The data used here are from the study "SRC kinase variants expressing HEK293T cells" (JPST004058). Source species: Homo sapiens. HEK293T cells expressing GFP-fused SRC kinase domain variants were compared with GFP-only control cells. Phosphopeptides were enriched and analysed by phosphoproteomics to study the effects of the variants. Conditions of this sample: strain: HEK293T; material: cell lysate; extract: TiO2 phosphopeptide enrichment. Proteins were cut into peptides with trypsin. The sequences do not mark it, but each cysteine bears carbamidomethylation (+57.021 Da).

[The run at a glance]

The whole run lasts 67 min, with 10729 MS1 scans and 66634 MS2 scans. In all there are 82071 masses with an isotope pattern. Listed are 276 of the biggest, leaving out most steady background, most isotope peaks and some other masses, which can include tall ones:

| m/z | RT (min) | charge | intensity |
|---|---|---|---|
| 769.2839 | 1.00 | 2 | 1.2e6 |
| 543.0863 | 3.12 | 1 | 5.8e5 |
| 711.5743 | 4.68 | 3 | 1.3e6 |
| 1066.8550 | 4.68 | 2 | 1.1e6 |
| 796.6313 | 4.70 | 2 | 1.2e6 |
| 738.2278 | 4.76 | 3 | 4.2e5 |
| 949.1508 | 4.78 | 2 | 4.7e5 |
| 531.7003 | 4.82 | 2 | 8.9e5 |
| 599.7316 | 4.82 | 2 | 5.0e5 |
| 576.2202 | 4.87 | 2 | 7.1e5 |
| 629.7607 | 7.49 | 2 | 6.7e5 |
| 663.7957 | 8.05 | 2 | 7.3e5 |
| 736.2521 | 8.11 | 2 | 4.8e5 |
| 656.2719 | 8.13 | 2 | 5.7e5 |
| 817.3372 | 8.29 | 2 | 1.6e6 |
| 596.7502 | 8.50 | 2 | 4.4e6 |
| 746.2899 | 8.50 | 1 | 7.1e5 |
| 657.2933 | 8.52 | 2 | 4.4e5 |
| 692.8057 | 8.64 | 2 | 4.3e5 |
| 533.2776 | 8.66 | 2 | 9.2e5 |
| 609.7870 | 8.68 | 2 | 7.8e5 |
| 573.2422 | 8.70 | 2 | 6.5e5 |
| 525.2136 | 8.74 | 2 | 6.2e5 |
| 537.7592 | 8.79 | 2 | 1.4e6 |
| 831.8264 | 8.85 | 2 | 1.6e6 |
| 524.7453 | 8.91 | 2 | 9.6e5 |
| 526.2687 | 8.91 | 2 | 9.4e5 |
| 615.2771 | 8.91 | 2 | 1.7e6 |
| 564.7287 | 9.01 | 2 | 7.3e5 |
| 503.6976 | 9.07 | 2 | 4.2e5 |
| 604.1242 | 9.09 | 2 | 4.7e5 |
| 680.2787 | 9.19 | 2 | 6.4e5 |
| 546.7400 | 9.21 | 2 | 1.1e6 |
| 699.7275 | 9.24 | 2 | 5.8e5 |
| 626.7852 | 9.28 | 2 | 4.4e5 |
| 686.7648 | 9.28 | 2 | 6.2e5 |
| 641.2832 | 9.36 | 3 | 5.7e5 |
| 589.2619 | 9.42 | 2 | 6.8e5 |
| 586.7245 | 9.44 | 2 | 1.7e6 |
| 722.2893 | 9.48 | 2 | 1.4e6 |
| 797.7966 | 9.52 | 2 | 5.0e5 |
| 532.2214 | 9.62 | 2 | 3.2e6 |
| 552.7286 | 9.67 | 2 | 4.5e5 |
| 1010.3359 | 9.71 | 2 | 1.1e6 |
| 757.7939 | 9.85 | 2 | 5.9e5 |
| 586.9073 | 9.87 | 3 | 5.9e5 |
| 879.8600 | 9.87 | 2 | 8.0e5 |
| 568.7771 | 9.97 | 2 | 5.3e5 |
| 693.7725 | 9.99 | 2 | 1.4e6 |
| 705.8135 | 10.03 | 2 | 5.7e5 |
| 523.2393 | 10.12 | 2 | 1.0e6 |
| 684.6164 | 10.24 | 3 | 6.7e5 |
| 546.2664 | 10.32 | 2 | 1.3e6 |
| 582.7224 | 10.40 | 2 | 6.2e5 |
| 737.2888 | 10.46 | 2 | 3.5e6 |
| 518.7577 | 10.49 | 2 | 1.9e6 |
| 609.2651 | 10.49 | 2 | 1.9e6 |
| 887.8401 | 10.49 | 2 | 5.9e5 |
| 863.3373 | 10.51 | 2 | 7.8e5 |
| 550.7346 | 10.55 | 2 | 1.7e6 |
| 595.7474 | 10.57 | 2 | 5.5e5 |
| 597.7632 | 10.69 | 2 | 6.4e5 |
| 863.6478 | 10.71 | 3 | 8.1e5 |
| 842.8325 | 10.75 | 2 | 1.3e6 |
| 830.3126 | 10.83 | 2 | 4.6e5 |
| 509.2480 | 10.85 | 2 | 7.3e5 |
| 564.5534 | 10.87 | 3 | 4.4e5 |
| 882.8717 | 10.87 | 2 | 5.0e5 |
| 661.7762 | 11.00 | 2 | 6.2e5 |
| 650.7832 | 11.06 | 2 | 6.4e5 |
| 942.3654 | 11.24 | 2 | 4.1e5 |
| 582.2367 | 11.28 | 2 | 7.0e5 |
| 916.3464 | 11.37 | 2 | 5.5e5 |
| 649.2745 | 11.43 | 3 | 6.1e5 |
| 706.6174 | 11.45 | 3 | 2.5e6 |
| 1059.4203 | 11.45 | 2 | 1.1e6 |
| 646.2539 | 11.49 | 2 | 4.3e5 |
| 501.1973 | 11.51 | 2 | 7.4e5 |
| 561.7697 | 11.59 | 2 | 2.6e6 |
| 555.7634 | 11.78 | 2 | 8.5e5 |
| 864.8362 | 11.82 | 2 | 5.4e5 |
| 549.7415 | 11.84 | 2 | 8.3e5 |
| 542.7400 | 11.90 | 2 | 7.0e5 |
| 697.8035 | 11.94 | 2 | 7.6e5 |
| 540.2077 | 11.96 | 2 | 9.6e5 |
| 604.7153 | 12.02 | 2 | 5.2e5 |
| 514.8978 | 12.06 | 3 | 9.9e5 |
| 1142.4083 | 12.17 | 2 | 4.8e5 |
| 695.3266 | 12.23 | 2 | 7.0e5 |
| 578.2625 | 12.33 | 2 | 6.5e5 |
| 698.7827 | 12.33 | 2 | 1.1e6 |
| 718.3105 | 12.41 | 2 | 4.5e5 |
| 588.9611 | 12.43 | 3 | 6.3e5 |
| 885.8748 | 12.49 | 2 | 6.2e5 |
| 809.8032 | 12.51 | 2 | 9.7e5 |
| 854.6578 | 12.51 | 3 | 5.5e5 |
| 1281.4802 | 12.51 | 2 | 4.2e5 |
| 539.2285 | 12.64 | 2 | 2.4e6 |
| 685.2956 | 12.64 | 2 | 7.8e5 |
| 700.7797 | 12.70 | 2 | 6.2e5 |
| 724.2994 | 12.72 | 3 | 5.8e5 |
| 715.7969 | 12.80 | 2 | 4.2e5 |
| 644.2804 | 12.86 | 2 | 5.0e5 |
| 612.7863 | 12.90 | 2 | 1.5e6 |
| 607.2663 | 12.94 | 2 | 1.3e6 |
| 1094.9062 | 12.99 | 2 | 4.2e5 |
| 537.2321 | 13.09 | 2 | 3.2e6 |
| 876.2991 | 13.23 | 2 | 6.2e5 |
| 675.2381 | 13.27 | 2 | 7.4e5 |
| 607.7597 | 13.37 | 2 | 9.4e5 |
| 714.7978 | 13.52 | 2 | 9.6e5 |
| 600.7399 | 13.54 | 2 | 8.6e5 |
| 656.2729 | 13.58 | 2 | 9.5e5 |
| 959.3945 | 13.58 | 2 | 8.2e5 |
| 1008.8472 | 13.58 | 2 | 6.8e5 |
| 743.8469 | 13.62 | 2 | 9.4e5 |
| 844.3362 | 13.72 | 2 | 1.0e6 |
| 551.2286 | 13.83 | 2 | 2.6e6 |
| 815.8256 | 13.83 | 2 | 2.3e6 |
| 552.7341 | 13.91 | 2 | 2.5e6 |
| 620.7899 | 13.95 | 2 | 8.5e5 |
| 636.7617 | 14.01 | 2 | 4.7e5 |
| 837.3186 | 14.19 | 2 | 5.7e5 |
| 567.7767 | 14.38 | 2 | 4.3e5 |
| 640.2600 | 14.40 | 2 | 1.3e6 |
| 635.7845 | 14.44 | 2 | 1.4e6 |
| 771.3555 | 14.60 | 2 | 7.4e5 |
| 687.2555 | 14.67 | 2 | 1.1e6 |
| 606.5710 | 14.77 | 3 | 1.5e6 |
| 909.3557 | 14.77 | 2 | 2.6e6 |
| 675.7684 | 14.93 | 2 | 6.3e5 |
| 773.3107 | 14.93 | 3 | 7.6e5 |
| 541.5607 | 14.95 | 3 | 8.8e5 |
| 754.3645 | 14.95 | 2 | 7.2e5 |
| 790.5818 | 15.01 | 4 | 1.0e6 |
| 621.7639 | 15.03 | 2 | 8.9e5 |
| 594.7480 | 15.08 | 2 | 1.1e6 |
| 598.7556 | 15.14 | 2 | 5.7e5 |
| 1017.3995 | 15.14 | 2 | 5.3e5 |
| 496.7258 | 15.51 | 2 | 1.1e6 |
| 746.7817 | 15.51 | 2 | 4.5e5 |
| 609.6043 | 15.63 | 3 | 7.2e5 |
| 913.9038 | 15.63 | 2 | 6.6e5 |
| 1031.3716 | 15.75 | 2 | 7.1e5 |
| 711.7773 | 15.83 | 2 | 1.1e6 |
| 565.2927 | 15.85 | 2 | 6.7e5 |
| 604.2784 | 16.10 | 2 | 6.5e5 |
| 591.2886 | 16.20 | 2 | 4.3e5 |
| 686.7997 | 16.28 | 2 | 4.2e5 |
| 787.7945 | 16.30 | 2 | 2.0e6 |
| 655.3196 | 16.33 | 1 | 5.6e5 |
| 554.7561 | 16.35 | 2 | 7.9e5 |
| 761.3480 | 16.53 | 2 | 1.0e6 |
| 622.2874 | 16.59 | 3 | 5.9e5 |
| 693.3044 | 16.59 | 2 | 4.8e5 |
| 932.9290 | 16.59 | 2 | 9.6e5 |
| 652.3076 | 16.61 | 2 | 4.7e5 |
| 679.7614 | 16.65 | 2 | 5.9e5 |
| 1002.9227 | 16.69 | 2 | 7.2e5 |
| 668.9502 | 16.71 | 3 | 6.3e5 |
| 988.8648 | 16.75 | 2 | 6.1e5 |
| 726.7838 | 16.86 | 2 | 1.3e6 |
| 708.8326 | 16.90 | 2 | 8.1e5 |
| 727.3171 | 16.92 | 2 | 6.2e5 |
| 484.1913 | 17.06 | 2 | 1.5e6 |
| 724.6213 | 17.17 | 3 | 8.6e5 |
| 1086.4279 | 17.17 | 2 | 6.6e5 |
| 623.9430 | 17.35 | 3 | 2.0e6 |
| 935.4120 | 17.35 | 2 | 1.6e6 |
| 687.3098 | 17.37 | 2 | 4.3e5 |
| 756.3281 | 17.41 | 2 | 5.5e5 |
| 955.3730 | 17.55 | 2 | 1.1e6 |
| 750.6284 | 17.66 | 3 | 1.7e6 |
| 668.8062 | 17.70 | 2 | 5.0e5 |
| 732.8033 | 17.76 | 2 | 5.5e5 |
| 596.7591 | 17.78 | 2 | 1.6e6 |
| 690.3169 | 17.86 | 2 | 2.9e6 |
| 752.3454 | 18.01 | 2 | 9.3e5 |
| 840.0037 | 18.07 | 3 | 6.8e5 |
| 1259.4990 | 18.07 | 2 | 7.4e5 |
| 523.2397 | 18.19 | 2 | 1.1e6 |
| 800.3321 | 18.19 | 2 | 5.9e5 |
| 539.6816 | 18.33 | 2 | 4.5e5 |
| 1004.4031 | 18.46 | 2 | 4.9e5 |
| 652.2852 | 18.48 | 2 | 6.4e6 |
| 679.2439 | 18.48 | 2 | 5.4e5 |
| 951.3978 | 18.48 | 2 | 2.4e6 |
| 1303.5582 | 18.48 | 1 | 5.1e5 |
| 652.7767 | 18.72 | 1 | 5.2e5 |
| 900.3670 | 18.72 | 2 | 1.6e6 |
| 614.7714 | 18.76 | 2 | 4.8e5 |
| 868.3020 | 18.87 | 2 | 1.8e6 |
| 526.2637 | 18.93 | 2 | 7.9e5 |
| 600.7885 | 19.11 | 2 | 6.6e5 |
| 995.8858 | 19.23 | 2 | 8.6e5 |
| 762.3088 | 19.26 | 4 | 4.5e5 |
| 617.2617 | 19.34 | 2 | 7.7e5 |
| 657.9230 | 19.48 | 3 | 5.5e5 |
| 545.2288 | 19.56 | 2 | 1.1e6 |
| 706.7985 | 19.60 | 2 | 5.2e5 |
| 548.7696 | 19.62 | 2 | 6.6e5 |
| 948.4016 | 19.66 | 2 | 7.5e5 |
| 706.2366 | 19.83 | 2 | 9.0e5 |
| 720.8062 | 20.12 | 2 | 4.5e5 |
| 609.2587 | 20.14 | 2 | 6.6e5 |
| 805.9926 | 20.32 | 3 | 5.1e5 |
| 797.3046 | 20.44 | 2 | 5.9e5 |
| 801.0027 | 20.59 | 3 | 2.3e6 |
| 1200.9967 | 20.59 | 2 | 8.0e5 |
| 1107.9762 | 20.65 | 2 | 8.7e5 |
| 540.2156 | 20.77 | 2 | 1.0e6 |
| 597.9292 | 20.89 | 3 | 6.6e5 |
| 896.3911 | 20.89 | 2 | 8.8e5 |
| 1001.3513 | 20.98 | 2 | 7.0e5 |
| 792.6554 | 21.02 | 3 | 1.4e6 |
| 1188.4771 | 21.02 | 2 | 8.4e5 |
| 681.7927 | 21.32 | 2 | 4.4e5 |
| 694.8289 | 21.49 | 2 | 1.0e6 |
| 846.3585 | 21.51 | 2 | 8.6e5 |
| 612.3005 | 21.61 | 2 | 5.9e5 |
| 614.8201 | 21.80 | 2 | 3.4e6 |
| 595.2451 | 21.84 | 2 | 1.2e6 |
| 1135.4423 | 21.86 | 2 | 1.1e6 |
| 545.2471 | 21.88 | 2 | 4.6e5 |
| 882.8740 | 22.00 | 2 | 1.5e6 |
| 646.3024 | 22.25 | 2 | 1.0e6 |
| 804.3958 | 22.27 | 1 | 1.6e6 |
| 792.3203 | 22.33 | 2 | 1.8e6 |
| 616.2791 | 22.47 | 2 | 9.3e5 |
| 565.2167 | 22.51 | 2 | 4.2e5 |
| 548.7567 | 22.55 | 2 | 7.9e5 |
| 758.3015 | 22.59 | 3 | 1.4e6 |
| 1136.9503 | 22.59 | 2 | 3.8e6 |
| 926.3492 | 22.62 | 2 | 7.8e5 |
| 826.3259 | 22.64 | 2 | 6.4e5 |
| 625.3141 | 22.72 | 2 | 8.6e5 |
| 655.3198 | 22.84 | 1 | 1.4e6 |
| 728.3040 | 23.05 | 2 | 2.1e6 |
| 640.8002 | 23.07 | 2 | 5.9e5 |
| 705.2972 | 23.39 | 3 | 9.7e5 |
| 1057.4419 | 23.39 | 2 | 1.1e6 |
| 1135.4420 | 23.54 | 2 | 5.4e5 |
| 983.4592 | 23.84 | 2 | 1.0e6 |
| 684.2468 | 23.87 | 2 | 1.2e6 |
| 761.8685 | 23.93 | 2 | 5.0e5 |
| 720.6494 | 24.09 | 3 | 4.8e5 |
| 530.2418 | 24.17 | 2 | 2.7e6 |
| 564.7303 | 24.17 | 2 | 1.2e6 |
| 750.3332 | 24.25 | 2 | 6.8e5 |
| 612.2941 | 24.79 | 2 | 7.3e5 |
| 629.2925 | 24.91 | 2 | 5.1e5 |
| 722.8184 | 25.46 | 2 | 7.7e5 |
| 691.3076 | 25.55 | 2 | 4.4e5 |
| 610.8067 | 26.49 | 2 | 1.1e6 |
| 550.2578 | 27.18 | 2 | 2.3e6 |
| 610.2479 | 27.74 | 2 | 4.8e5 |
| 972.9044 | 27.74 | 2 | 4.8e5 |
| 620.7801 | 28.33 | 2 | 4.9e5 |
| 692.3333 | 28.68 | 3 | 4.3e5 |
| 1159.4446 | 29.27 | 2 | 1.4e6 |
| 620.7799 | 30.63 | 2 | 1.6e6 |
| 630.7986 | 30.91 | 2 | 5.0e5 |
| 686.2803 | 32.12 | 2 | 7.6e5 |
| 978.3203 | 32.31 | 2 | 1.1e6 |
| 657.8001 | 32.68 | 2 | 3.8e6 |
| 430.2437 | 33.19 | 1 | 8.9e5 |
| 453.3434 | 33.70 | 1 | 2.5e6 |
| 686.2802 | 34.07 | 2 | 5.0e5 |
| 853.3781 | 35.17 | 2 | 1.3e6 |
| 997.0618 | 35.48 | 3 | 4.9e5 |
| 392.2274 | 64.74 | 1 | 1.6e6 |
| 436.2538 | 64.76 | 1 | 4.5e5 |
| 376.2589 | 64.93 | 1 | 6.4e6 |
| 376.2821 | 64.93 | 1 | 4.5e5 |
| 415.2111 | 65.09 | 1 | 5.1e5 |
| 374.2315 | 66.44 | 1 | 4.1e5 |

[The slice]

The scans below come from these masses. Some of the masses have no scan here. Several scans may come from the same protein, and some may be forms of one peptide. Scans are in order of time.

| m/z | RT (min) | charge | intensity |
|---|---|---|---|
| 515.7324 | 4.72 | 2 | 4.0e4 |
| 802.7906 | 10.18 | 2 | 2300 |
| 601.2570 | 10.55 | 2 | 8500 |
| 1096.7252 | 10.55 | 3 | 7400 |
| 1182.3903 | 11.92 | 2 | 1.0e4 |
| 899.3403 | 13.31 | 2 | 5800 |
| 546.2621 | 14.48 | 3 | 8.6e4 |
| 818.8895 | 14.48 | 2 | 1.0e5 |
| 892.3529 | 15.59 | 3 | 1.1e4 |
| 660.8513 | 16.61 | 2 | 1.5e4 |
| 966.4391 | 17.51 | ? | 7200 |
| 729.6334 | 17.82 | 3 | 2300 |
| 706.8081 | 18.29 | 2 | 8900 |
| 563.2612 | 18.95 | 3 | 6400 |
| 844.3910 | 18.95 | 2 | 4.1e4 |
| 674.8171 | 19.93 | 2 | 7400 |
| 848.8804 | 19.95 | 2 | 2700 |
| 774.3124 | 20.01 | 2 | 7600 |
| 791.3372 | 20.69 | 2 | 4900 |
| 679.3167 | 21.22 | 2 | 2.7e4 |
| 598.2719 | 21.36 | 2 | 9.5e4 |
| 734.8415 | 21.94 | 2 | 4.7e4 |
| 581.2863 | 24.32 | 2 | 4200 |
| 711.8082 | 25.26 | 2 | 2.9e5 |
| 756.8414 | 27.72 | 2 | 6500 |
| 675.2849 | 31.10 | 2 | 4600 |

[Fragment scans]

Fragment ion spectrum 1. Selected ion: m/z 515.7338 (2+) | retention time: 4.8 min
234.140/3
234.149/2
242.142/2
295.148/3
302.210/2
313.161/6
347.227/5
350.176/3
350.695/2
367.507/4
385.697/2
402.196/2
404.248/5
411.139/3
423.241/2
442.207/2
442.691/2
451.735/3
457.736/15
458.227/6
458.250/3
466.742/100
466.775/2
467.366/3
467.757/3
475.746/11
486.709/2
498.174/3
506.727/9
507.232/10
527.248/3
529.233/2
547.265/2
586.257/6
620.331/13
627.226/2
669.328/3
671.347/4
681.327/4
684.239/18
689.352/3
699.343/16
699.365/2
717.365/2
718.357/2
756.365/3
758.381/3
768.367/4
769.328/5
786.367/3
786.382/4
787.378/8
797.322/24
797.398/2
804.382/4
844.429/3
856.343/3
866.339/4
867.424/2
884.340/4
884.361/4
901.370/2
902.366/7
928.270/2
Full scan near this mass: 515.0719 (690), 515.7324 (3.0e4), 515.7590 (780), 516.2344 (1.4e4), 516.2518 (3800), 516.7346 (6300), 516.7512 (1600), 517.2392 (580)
Matched peaks: 234.140: y2, 347.227: y3, 404.248: y4, 620.331: y6, 411.139: b3, 498.174: b4, 627.226: b5, 684.239: b6, 797.322: b7, 884.361: b8, 689.352: y7-H3PO4, 769.328: y7-H2O, 856.343: y8-H2O, 313.161: b3-H3PO4, 529.233: b5-H3PO4, 586.257: b6-H3PO4, 699.343: b7-H3PO4, 350.176: b7-H3PO4^2+, 786.367: b8-H3PO4, 866.339: b8-H2O, 466.742: parent-H3PO4^2+, 506.727: parent-H2O^2+, 507.232: parent-H2O^2+ iso1
Likeliest peptide: RSS(ph)SEGLSK (0.75); alternatively RS(ph)SSEGLSK (0.20)
The peaks do not settle the modification site.

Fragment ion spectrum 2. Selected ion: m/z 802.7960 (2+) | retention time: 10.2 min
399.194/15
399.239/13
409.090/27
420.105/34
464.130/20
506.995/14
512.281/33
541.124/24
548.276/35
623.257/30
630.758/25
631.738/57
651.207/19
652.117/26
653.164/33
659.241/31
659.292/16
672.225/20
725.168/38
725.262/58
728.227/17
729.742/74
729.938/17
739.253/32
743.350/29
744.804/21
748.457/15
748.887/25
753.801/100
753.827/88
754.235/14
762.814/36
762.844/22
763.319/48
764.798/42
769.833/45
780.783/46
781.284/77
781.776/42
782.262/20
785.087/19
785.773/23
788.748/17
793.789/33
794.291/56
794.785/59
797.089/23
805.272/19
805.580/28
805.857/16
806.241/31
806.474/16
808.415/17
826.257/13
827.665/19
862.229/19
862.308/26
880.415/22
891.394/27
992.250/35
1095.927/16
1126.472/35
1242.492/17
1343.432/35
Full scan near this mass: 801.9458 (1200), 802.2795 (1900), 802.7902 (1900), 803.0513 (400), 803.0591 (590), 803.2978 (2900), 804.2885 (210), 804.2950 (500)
Matched peaks: 399.194: y3, 512.281: y4, 743.350: y6, 880.415: y7, 630.758: y9^2+, 725.168: b4, 862.229: b5, 1343.432: b9, 672.225: b9^2+, 729.742: b10^2+, 1242.492: y9-H2O, 464.130: b3-H2O, 753.801: parent-H3PO4^2+, 793.789: parent-H2O^2+, 794.291: parent-NH3^2+, 541.124: int Y(ph)HC
Likeliest peptide: TY(ph)HY(ph)HCALHDK (0.95)

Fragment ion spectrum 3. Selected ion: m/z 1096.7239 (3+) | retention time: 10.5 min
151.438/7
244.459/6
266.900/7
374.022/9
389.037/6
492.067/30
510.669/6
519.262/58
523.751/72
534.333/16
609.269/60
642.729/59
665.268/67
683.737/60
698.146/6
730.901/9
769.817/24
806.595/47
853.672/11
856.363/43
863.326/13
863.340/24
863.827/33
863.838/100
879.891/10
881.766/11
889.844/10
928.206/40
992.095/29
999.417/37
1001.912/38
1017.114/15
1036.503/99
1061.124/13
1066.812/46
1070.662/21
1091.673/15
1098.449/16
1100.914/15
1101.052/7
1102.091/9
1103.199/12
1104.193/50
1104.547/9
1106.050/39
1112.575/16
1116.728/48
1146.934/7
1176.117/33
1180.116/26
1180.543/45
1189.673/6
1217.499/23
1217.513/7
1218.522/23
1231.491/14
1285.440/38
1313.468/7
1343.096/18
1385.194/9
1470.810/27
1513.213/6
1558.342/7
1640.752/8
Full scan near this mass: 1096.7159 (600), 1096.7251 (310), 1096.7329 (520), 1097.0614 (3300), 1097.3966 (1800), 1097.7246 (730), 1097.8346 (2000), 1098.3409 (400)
Matched peaks: none
Likeliest peptide: no peptide assigned

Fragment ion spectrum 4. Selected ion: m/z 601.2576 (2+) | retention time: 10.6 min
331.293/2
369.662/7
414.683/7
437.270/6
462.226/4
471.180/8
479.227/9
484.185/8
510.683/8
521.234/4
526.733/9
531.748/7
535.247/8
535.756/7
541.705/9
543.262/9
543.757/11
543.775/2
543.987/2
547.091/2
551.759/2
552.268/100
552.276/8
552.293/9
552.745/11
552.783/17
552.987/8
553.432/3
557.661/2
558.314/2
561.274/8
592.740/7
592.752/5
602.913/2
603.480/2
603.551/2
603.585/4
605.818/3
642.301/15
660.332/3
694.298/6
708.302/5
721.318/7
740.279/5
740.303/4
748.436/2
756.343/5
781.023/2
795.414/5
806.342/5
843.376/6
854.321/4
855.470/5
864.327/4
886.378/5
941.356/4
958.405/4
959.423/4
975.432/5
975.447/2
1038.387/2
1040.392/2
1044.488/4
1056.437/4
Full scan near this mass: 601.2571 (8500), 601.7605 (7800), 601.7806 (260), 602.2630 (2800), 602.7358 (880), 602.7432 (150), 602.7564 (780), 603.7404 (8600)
Matched peaks: 462.226: y4, 708.302: y6, 740.279: b6, 854.321: b7, 941.356: b8, 471.180: b8^2+, 642.301: b6-H3PO4, 756.343: b7-H3PO4, 843.376: b8-H3PO4, 552.268: parent-H3PO4^2+, 592.740: parent-NH3^2+
Likeliest peptide: RAVS(ph)MDNSNK (0.90)

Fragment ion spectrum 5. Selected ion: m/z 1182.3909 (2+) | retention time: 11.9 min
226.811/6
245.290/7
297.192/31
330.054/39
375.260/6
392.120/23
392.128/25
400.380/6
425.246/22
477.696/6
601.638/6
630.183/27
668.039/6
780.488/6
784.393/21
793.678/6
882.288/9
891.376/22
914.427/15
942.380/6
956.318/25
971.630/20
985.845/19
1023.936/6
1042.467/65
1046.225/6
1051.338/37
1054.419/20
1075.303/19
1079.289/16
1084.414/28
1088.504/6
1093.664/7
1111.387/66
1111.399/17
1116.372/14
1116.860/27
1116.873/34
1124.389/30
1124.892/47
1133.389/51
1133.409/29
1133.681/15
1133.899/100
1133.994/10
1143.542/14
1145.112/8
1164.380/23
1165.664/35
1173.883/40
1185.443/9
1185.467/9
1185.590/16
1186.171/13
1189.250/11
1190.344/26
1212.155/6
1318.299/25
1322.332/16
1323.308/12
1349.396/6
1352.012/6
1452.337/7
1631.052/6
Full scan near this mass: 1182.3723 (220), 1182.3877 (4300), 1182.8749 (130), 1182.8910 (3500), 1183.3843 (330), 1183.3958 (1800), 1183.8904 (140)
Matched peaks: 392.128: y3, 1322.332: y10, 297.192: b3, 425.246: b4, 784.393: b7, 1042.467: b9, 1051.338: b17^2+, 1133.409: parent-H3PO4^2+, 1173.883: parent-NH3^2+
Likeliest peptide: KPAQEETEETS(ph)S(ph)QES(ph)AEED (0.15); alternatively KPAQEETEET(ph)S(ph)SQES(ph)AEED (0.10); alternatively KPAQEETEET(ph)SS(ph)QES(ph)AEED (0.05)
The peaks do not settle the modification site.

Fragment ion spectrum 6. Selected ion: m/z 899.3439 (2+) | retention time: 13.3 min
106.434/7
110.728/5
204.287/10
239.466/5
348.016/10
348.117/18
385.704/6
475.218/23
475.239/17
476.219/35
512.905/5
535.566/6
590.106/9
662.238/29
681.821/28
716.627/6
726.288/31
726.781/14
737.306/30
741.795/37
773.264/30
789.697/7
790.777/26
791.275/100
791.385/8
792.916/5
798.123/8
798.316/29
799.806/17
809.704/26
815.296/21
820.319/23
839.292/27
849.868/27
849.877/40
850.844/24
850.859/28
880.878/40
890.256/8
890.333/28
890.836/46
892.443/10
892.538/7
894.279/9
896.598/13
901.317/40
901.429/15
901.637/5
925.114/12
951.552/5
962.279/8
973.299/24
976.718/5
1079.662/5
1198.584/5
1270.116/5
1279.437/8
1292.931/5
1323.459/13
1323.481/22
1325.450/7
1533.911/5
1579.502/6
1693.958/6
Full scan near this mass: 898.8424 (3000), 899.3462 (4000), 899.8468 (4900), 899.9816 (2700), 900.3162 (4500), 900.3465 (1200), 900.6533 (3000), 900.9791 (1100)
Matched peaks: 820.319: y6, 1323.459: y9, 662.238: y9^2+, 726.288: y10^2+, 798.316: y12^2+, 475.218: b5, 815.296: b7, 890.333: parent-H2O^2+, 890.836: parent-NH3^2+
Likeliest peptide: SDSGKPY(ph)YY(ph)NSQTK (0.80)

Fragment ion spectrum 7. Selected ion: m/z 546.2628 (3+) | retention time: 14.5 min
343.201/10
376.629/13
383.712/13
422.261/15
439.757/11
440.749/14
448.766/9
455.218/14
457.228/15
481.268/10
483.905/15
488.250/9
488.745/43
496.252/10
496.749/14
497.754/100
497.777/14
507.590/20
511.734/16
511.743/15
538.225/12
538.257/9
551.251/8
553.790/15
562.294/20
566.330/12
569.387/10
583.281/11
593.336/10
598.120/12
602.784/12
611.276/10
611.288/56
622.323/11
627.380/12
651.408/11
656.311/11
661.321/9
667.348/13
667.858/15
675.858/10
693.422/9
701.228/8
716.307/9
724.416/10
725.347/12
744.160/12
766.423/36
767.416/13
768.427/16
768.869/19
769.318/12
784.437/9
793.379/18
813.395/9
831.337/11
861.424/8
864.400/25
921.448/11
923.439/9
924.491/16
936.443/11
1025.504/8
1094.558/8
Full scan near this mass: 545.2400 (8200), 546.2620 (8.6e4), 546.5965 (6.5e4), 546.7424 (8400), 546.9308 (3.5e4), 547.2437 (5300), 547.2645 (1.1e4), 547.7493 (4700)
Matched peaks: 864.400: y7, 511.734: y9^2+, 611.288: y12^2+, 766.423: y7-H3PO4, 383.712: y7-H3PO4^2+, 924.491: y9-H3PO4, 538.257: y10-H2O^2+, 562.294: y12-H3PO4^2+, 675.858: y14-H3PO4^2+, 455.218: b5-H2O
Likeliest peptide: TSQVGAASAPAKES(ph)PR (0.90)

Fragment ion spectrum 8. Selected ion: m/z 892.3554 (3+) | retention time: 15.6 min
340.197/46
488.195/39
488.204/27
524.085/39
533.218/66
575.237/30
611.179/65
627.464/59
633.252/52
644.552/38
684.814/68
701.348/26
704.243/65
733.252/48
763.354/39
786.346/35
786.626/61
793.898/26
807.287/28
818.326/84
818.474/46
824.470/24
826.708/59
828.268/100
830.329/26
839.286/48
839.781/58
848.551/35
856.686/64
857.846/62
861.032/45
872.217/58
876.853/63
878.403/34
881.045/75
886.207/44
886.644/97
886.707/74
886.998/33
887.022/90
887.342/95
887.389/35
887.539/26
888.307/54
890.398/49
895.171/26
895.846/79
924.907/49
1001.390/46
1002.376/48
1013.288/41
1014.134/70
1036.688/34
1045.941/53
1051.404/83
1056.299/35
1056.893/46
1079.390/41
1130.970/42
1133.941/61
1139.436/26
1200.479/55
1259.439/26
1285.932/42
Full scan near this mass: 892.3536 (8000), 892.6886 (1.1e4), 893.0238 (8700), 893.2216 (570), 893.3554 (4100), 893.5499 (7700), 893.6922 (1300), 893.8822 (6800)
Matched peaks: 533.218: y9^2+
Likeliest peptide: INMEEESESESEQSMDSEEPDSR picked at isotope +1 (0.55); alternatively NEEDSEGSSDEDEDEDGVSAATFLK (0.10)
The fragments do not clearly separate these candidates.

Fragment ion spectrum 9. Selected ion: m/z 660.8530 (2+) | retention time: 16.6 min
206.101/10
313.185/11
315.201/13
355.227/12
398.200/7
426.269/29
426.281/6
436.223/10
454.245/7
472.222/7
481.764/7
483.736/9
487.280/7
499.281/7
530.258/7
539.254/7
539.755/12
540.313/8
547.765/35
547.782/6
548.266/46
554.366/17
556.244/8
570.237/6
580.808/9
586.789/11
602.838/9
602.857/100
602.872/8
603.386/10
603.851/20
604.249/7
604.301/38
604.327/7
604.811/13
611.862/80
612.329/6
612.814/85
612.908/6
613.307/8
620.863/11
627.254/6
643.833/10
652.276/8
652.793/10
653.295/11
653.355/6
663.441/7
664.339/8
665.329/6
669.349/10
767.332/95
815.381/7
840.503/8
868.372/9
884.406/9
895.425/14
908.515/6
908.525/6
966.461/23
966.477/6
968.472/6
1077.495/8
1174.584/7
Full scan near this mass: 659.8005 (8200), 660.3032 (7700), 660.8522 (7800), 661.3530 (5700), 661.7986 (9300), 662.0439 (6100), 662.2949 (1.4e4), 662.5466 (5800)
Matched peaks: 315.201: y3, 767.332: y7, 895.425: y8, 966.461: y9, 483.736: y9^2+, 547.765: y10^2+, 604.301: y11^2+, 355.227: b3, 426.269: b4, 554.366: b5, 1174.584: b11, 652.276: y6-H2O, 669.349: y7-H3PO4, 1077.495: y10-NH3, 539.254: y10-NH3^2+, 908.515: b9-H3PO4, 611.862: parent-H3PO4^2+, 313.185: int LQA, 548.266: y10^2+ iso1
Likeliest peptide: ILQAKPTSS(ph)PAK (0.70); alternatively ILQAKPTS(ph)SPAK (0.20); alternatively ILQAKPT(ph)SSPAK (0.10)
The peaks do not settle the modification site.

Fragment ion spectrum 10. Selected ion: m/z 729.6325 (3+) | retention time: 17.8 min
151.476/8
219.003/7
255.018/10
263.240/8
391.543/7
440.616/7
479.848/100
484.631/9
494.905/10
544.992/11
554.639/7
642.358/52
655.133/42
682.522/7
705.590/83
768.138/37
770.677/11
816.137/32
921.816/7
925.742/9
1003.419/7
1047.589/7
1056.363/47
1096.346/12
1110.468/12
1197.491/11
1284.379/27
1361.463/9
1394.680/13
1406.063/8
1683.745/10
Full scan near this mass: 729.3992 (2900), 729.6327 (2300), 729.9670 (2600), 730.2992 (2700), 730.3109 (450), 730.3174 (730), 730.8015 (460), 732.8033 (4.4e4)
Matched peaks: none
Likeliest peptide: unknown

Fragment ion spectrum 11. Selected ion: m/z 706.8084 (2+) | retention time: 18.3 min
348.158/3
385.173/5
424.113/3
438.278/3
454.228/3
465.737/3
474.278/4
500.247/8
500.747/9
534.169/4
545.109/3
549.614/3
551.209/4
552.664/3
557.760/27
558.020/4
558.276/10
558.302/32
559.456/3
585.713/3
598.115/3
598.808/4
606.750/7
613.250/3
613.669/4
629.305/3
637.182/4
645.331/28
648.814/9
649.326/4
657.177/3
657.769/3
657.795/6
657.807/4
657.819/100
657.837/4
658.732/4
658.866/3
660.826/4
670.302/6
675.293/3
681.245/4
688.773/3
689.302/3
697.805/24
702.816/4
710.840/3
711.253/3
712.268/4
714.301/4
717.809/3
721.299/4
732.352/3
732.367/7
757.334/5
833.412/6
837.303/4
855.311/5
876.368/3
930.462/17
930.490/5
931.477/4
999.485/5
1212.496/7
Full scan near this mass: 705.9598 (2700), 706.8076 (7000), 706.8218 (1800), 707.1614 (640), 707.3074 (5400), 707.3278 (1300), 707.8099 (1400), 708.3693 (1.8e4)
Matched peaks: 558.302: y6, 645.331: y7, 732.367: y8, 833.412: y9, 930.462: y10, 465.737: y10^2+, 1212.496: y12, 606.750: y12^2+, 681.245: b6, 855.311: b8, 999.485: y11-H3PO4, 500.247: y11-H3PO4^2+, 557.760: y12-H3PO4^2+, 385.173: b4-H3PO4, 670.302: b7-H3PO4, 757.334: b8-H3PO4, 837.303: b8-H2O, 657.819: parent-H3PO4^2+, 697.805: parent-H2O^2+, 500.747: y11-H3PO4^2+ iso1
Likeliest peptide: SLDS(ph)PTSSPGAGTR (0.99)

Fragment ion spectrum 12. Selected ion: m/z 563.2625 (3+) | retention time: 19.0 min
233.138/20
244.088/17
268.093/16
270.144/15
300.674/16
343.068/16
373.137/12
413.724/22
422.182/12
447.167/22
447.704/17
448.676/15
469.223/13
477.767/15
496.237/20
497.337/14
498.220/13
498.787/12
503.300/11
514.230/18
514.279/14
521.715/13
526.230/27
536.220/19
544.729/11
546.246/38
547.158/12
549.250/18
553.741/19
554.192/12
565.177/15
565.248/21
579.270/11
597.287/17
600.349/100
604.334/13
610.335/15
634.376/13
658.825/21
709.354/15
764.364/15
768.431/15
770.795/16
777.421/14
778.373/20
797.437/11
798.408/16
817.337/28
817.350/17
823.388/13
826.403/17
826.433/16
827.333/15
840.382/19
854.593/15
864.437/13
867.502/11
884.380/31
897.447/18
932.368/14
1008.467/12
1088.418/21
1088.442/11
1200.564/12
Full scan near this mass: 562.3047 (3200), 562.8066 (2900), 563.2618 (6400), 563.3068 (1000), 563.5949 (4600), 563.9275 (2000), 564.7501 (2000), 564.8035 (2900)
Matched peaks: 503.300: y5, 600.349: y6, 300.674: y6^2+, 826.433: y8, 413.724: y8^2+, 244.088: b2, 373.137: b3, 1088.418: b9, 544.729: b9^2+, 1200.564: y11-H2O, 778.373: y14-NH3^2+, 764.364: b7-H3PO4
Likeliest peptide: DQEPKPS(ph)PEPAAVSR (0.90)

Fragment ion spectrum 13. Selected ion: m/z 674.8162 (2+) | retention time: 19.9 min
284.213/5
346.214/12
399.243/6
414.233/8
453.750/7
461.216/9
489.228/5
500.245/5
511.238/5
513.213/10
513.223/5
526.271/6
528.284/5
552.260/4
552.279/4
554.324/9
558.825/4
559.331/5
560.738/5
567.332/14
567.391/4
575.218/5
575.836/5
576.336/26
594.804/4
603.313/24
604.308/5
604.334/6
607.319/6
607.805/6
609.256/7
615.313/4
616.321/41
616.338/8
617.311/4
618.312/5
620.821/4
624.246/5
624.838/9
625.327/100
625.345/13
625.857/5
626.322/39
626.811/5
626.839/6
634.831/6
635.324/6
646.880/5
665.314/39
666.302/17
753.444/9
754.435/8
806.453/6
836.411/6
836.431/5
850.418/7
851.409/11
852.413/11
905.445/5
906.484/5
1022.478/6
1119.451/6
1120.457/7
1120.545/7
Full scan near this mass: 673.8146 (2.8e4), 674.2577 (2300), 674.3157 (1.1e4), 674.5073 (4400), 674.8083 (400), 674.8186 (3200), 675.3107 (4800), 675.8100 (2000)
Matched peaks: none
Likeliest peptide: none found

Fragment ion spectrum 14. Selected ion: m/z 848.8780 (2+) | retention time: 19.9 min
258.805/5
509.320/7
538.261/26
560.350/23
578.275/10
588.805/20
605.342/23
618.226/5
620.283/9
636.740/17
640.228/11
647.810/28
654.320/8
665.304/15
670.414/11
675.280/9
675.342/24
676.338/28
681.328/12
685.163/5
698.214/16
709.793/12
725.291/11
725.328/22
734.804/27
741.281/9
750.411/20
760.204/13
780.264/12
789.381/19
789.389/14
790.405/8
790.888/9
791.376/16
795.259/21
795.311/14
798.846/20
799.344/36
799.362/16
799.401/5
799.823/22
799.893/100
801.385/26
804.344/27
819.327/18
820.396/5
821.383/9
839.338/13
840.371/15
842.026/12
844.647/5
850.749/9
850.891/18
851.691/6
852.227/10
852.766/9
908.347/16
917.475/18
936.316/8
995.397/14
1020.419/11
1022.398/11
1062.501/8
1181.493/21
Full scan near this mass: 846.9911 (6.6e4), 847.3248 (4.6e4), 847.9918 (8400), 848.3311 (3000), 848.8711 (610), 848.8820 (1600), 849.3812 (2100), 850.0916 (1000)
Matched peaks: 675.342: y6, 789.389: y7, 1062.501: y9, 795.259: b7, 908.347: b8, 1022.398: b9
Likeliest peptide: MTGESECLNPSTQSR (0.90)

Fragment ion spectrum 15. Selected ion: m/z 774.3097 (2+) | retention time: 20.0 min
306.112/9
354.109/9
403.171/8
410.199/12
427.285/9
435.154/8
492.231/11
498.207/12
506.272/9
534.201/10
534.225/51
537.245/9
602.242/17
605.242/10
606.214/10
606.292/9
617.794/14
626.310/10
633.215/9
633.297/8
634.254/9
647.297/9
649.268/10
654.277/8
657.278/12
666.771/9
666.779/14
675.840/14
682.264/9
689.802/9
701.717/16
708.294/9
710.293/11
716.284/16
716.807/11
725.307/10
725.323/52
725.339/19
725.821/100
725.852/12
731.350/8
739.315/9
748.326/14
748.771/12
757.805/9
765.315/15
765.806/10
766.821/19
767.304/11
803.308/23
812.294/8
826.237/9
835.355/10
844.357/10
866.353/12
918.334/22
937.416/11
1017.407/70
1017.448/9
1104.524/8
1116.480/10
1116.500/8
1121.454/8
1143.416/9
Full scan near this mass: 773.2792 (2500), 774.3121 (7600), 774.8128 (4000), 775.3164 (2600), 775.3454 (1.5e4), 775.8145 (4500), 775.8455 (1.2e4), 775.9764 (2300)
Matched peaks: 492.231: y4, 866.353: y7, 682.264: b5, 1143.416: b9, 1121.454: y9-H3PO4, 689.802: y11-H3PO4^2+, 844.357: b7-H3PO4, 725.323: parent-H3PO4^2+, 765.315: parent-H2O^2+, 765.806: parent-NH3^2+
Likeliest peptide: AKES(ph)WEMNSEEK (0.99)

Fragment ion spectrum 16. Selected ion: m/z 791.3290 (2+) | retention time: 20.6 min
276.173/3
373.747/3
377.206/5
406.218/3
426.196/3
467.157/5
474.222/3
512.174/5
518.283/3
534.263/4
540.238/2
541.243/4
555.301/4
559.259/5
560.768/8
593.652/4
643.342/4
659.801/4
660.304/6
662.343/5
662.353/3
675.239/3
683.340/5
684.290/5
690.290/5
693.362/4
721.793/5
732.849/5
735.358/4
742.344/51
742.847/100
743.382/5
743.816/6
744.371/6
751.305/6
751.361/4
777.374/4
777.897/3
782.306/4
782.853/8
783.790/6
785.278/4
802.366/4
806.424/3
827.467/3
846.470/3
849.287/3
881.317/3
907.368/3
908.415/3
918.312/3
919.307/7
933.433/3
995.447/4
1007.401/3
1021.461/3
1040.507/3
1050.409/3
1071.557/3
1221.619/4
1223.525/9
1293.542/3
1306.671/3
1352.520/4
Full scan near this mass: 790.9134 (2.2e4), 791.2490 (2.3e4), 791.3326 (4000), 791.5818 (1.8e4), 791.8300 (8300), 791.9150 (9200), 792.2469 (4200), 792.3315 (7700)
Matched peaks: 846.470: y7, 1352.520: y11, 512.174: b4, 849.287: b7, 995.447: y8-H2O, 751.305: b7-H3PO4, 918.312: b8-H2O, 540.238: b10-H3PO4^2+, 742.344: parent-H3PO4^2+
Likeliest peptide: TKDS(ph)GS(ph)ISLQETR (0.70); alternatively T(ph)KDSGS(ph)ISLQETR (0.15)
The peaks do not settle the modification site.

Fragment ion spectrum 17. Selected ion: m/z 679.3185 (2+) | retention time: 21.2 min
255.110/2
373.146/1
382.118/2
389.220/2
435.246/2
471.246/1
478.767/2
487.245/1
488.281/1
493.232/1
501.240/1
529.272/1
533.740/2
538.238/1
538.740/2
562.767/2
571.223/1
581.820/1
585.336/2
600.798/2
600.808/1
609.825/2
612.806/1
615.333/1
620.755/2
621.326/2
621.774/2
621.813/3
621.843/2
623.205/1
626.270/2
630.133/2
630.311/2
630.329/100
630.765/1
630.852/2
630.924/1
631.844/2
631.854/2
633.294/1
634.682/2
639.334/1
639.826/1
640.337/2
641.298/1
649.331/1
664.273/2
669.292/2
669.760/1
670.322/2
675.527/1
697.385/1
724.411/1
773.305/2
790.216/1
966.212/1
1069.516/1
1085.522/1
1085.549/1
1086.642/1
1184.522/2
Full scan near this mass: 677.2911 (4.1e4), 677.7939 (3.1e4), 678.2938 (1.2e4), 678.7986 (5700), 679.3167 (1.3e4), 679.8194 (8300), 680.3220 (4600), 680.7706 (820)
Matched peaks: 389.220: y3, 488.281: y4, 585.336: y5, 435.246: y7^2+, 478.767: y8^2+, 773.305: b6, 724.411: y6-NH3, 1085.549: b10-H3PO4, 630.329: parent-H3PO4^2+, 670.322: parent-H2O^2+
Likeliest peptide: S(ph)FSSQRPVVDR (0.70); alternatively SFS(ph)SQRPVVDR (0.25)
The peaks do not settle the modification site.

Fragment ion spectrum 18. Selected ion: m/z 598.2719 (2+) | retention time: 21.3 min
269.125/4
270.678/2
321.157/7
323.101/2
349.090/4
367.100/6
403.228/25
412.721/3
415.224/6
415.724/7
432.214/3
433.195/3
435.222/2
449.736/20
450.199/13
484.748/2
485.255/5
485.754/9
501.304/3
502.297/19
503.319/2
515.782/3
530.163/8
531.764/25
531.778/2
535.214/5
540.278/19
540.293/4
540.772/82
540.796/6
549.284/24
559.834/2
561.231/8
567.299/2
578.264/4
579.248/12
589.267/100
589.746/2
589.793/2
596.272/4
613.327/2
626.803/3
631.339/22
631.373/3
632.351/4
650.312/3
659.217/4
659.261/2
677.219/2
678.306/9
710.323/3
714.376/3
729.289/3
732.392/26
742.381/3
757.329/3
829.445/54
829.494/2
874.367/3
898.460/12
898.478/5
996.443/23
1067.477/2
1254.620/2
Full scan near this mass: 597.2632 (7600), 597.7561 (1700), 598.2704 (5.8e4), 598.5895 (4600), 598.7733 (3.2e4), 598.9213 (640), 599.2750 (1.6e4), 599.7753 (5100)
Matched peaks: 403.228: y3, 502.297: y4, 631.339: y5, 732.392: y6, 829.445: y7, 415.224: y7^2+, 996.443: y8, 1067.477: y9, 367.100: b3, 613.327: y5-H2O, 714.376: y6-H2O, 898.460: y8-H3PO4, 449.736: y8-H3PO4^2+, 485.255: y9-H3PO4^2+, 269.125: b3-H3PO4, 349.090: b3-H2O, 596.272: b6-H3PO4, 677.219: b6-NH3, 874.367: b8-H2O, 549.284: parent-H3PO4^2+, 589.267: parent-H2O^2+, 589.746: parent-NH3^2+
Likeliest peptide: QAS(ph)PTEVVER (0.99)

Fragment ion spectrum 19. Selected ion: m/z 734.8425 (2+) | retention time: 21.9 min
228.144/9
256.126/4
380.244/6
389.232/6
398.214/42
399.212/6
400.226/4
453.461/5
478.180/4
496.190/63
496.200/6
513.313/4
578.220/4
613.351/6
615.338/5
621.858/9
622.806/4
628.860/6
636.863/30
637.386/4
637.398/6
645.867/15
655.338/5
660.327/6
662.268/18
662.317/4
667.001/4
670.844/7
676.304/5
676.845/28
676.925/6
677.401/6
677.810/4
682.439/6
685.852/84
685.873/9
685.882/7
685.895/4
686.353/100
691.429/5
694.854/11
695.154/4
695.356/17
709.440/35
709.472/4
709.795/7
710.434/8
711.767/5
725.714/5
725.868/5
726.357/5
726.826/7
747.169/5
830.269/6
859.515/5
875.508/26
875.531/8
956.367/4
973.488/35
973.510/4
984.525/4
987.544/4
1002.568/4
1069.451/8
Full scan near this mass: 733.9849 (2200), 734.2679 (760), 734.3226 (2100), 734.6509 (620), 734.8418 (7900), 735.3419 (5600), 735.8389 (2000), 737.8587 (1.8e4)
Matched peaks: 400.226: y3, 513.313: y4, 709.440: y6, 973.488: y8, 228.144: b2, 496.190: b4, 956.367: b8, 1069.451: b9, 875.508: y8-H3PO4, 398.214: b4-H3PO4, 478.180: b4-H2O, 662.268: b6-H3PO4, 685.852: parent-H3PO4^2+
Likeliest peptide: ARST(ph)PS(ph)PVLQPR (0.80); alternatively ARS(ph)TPS(ph)PVLQPR (0.10)
The peaks do not settle the modification site.

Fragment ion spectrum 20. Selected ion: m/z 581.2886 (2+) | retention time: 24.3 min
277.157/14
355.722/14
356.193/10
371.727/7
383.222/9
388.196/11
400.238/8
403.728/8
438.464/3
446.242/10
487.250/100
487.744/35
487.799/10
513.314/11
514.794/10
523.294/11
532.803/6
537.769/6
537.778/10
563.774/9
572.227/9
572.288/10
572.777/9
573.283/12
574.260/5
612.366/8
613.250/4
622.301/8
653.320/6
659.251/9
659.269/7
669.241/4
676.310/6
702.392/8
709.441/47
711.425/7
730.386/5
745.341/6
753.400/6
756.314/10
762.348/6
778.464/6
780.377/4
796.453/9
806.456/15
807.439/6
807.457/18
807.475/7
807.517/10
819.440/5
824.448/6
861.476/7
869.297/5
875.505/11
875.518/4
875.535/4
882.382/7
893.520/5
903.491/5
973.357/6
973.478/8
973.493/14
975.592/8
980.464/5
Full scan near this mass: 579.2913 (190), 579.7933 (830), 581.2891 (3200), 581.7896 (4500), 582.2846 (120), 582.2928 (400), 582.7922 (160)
Matched peaks: 400.238: y3, 513.314: y4, 709.441: y6, 973.493: y8, 487.250: y8^2+, 537.769: y9^2+, 762.348: b7, 778.464: y7-H3PO4, 875.505: y8-H3PO4, 572.288: parent-H2O^2+, 572.777: parent-NH3^2+, 573.283: parent-NH3^2+ iso1
Likeliest peptide: STPS(ph)PVLQPR (0.99)

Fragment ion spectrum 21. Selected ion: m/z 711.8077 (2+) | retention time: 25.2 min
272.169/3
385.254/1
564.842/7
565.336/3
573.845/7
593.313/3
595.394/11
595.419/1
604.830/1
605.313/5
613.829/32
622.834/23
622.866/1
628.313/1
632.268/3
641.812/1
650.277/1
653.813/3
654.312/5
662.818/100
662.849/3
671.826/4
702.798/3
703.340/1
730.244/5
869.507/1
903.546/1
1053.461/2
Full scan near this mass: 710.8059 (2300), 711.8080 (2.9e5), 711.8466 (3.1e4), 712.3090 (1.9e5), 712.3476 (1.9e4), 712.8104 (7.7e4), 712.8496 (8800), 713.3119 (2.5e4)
Matched peaks: none
Likeliest peptide: no peptide assigned

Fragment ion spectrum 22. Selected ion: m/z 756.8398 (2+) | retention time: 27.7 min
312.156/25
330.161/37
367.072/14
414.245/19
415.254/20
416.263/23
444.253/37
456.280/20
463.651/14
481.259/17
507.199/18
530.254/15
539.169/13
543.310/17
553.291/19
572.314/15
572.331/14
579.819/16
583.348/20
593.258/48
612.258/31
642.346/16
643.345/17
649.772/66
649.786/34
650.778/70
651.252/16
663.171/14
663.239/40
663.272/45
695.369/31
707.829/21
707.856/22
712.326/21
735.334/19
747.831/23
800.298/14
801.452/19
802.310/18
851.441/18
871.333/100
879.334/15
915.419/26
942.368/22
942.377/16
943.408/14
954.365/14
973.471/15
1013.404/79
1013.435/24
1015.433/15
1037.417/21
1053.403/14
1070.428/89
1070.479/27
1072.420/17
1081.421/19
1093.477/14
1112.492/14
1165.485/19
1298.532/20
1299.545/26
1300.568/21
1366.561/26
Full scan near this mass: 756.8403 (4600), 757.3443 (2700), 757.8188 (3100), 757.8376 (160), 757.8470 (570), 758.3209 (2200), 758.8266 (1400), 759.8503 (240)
Matched peaks: 663.239: y5, 800.298: y6, 871.333: y7, 942.368: y8, 1013.404: y9, 507.199: y9^2+, 1070.428: y10, 1298.532: y12, 649.772: y12^2+, 330.161: b3, 642.346: b7, 1093.477: b10, 1366.561: b13, 1053.403: y10-NH3, 1165.485: y11-H2O, 312.156: b3-H2O, 553.291: b6-H2O, 695.369: b8-H2O, 707.856: parent-H3PO4^2+, 747.831: parent-H2O^2+, 1299.545: y12 iso1
Likeliest peptide: TIDLGAAAHY(ph)TGDK (0.99)

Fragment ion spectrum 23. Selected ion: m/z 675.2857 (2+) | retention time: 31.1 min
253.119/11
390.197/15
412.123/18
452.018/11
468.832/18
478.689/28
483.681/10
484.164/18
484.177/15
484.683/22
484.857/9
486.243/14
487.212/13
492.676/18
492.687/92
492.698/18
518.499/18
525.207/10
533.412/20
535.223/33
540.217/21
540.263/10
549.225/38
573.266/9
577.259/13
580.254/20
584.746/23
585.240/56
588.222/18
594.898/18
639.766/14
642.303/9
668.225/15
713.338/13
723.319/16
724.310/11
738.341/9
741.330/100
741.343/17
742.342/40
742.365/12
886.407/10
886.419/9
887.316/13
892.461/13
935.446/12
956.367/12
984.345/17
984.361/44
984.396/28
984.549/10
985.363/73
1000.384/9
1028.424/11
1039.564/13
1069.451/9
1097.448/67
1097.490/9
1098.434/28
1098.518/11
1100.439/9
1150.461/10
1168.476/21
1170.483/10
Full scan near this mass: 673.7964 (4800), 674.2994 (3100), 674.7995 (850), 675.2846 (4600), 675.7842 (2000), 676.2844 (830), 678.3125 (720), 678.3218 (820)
Matched peaks: none
Likeliest peptide: no peptide assigned

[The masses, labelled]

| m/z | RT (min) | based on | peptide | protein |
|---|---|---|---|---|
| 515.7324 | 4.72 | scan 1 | RSS(ph)SEGLSK (site uncertain) | LUZP1 |
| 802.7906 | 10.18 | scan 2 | TY(ph)HY(ph)HCALHDK | PHF6 |
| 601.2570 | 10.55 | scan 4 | RAVS(ph)MDNSNK | FOXO3 |
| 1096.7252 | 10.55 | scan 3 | unknown | - |
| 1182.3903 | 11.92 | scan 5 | KPAQEETEETS(ph)S(ph)QES(ph)AEED (only a guess) | HMGA2, if the peptide is right |
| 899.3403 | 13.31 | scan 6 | SDSGKPY(ph)YY(ph)NSQTK (uncertain) | PRPF40A, if the peptide is right |
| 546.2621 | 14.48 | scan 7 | TSQVGAASAPAKES(ph)PR | TCOF1 |
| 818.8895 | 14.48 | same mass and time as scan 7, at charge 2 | TSQVGAASAPAKES(ph)PR | TCOF1 |
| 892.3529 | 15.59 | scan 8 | INMEEESESESEQSMDSEEPDSR picked at isotope +1 (uncertain) | EIF2B5, if the peptide is right |
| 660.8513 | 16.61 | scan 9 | ILQAKPTSS(ph)PAK (site uncertain) | TCOF1 |
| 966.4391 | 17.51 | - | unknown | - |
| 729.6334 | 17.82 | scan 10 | unknown | - |
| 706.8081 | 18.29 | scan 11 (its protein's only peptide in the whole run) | SLDS(ph)PTSSPGAGTR | GMIP (rests on one peptide) |
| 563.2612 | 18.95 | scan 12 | DQEPKPS(ph)PEPAAVSR | ZNF703 |
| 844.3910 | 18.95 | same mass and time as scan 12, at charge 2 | DQEPKPS(ph)PEPAAVSR | ZNF703 |
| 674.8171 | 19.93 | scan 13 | unknown | - |
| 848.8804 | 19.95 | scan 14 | MTGESECLNPSTQSR | SLK |
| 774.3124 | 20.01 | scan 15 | AKES(ph)WEMNSEEK | FKBP4 |
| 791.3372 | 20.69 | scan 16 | TKDS(ph)GS(ph)ISLQETR (site uncertain) | SLK |
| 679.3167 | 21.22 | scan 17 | S(ph)FSSQRPVVDR (site uncertain) | PRRC2B |
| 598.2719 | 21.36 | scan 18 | QAS(ph)PTEVVER | PUM2 |
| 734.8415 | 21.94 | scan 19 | ARST(ph)PS(ph)PVLQPR (site uncertain) | DOT1L |
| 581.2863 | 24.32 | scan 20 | STPS(ph)PVLQPR | DOT1L |
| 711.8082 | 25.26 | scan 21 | unknown | - |
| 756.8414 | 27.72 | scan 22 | TIDLGAAAHY(ph)TGDK | CLINT1 |
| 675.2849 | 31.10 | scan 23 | unknown | - |

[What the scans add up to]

- Scans 7 and 9: 2 peptides of Treacle protein (TCOF1, Q13428). These scans cover residues 368-383 and 575-586 of its 1488 residues.
- Scans 14 and 16: 2 peptides of STE20-like serine/threonine-protein kinase (SLK, Q9H2G2). These scans cover residues 774-786 and 1206-1220 of its 1235 residues.
- Scans 19 and 20: 2 peptides of Histone-lysine N-methyltransferase, H3 lysine-79 specific (DOT1L, Q8TEK3). These scans cover residues 897-908 of its 1537 residues.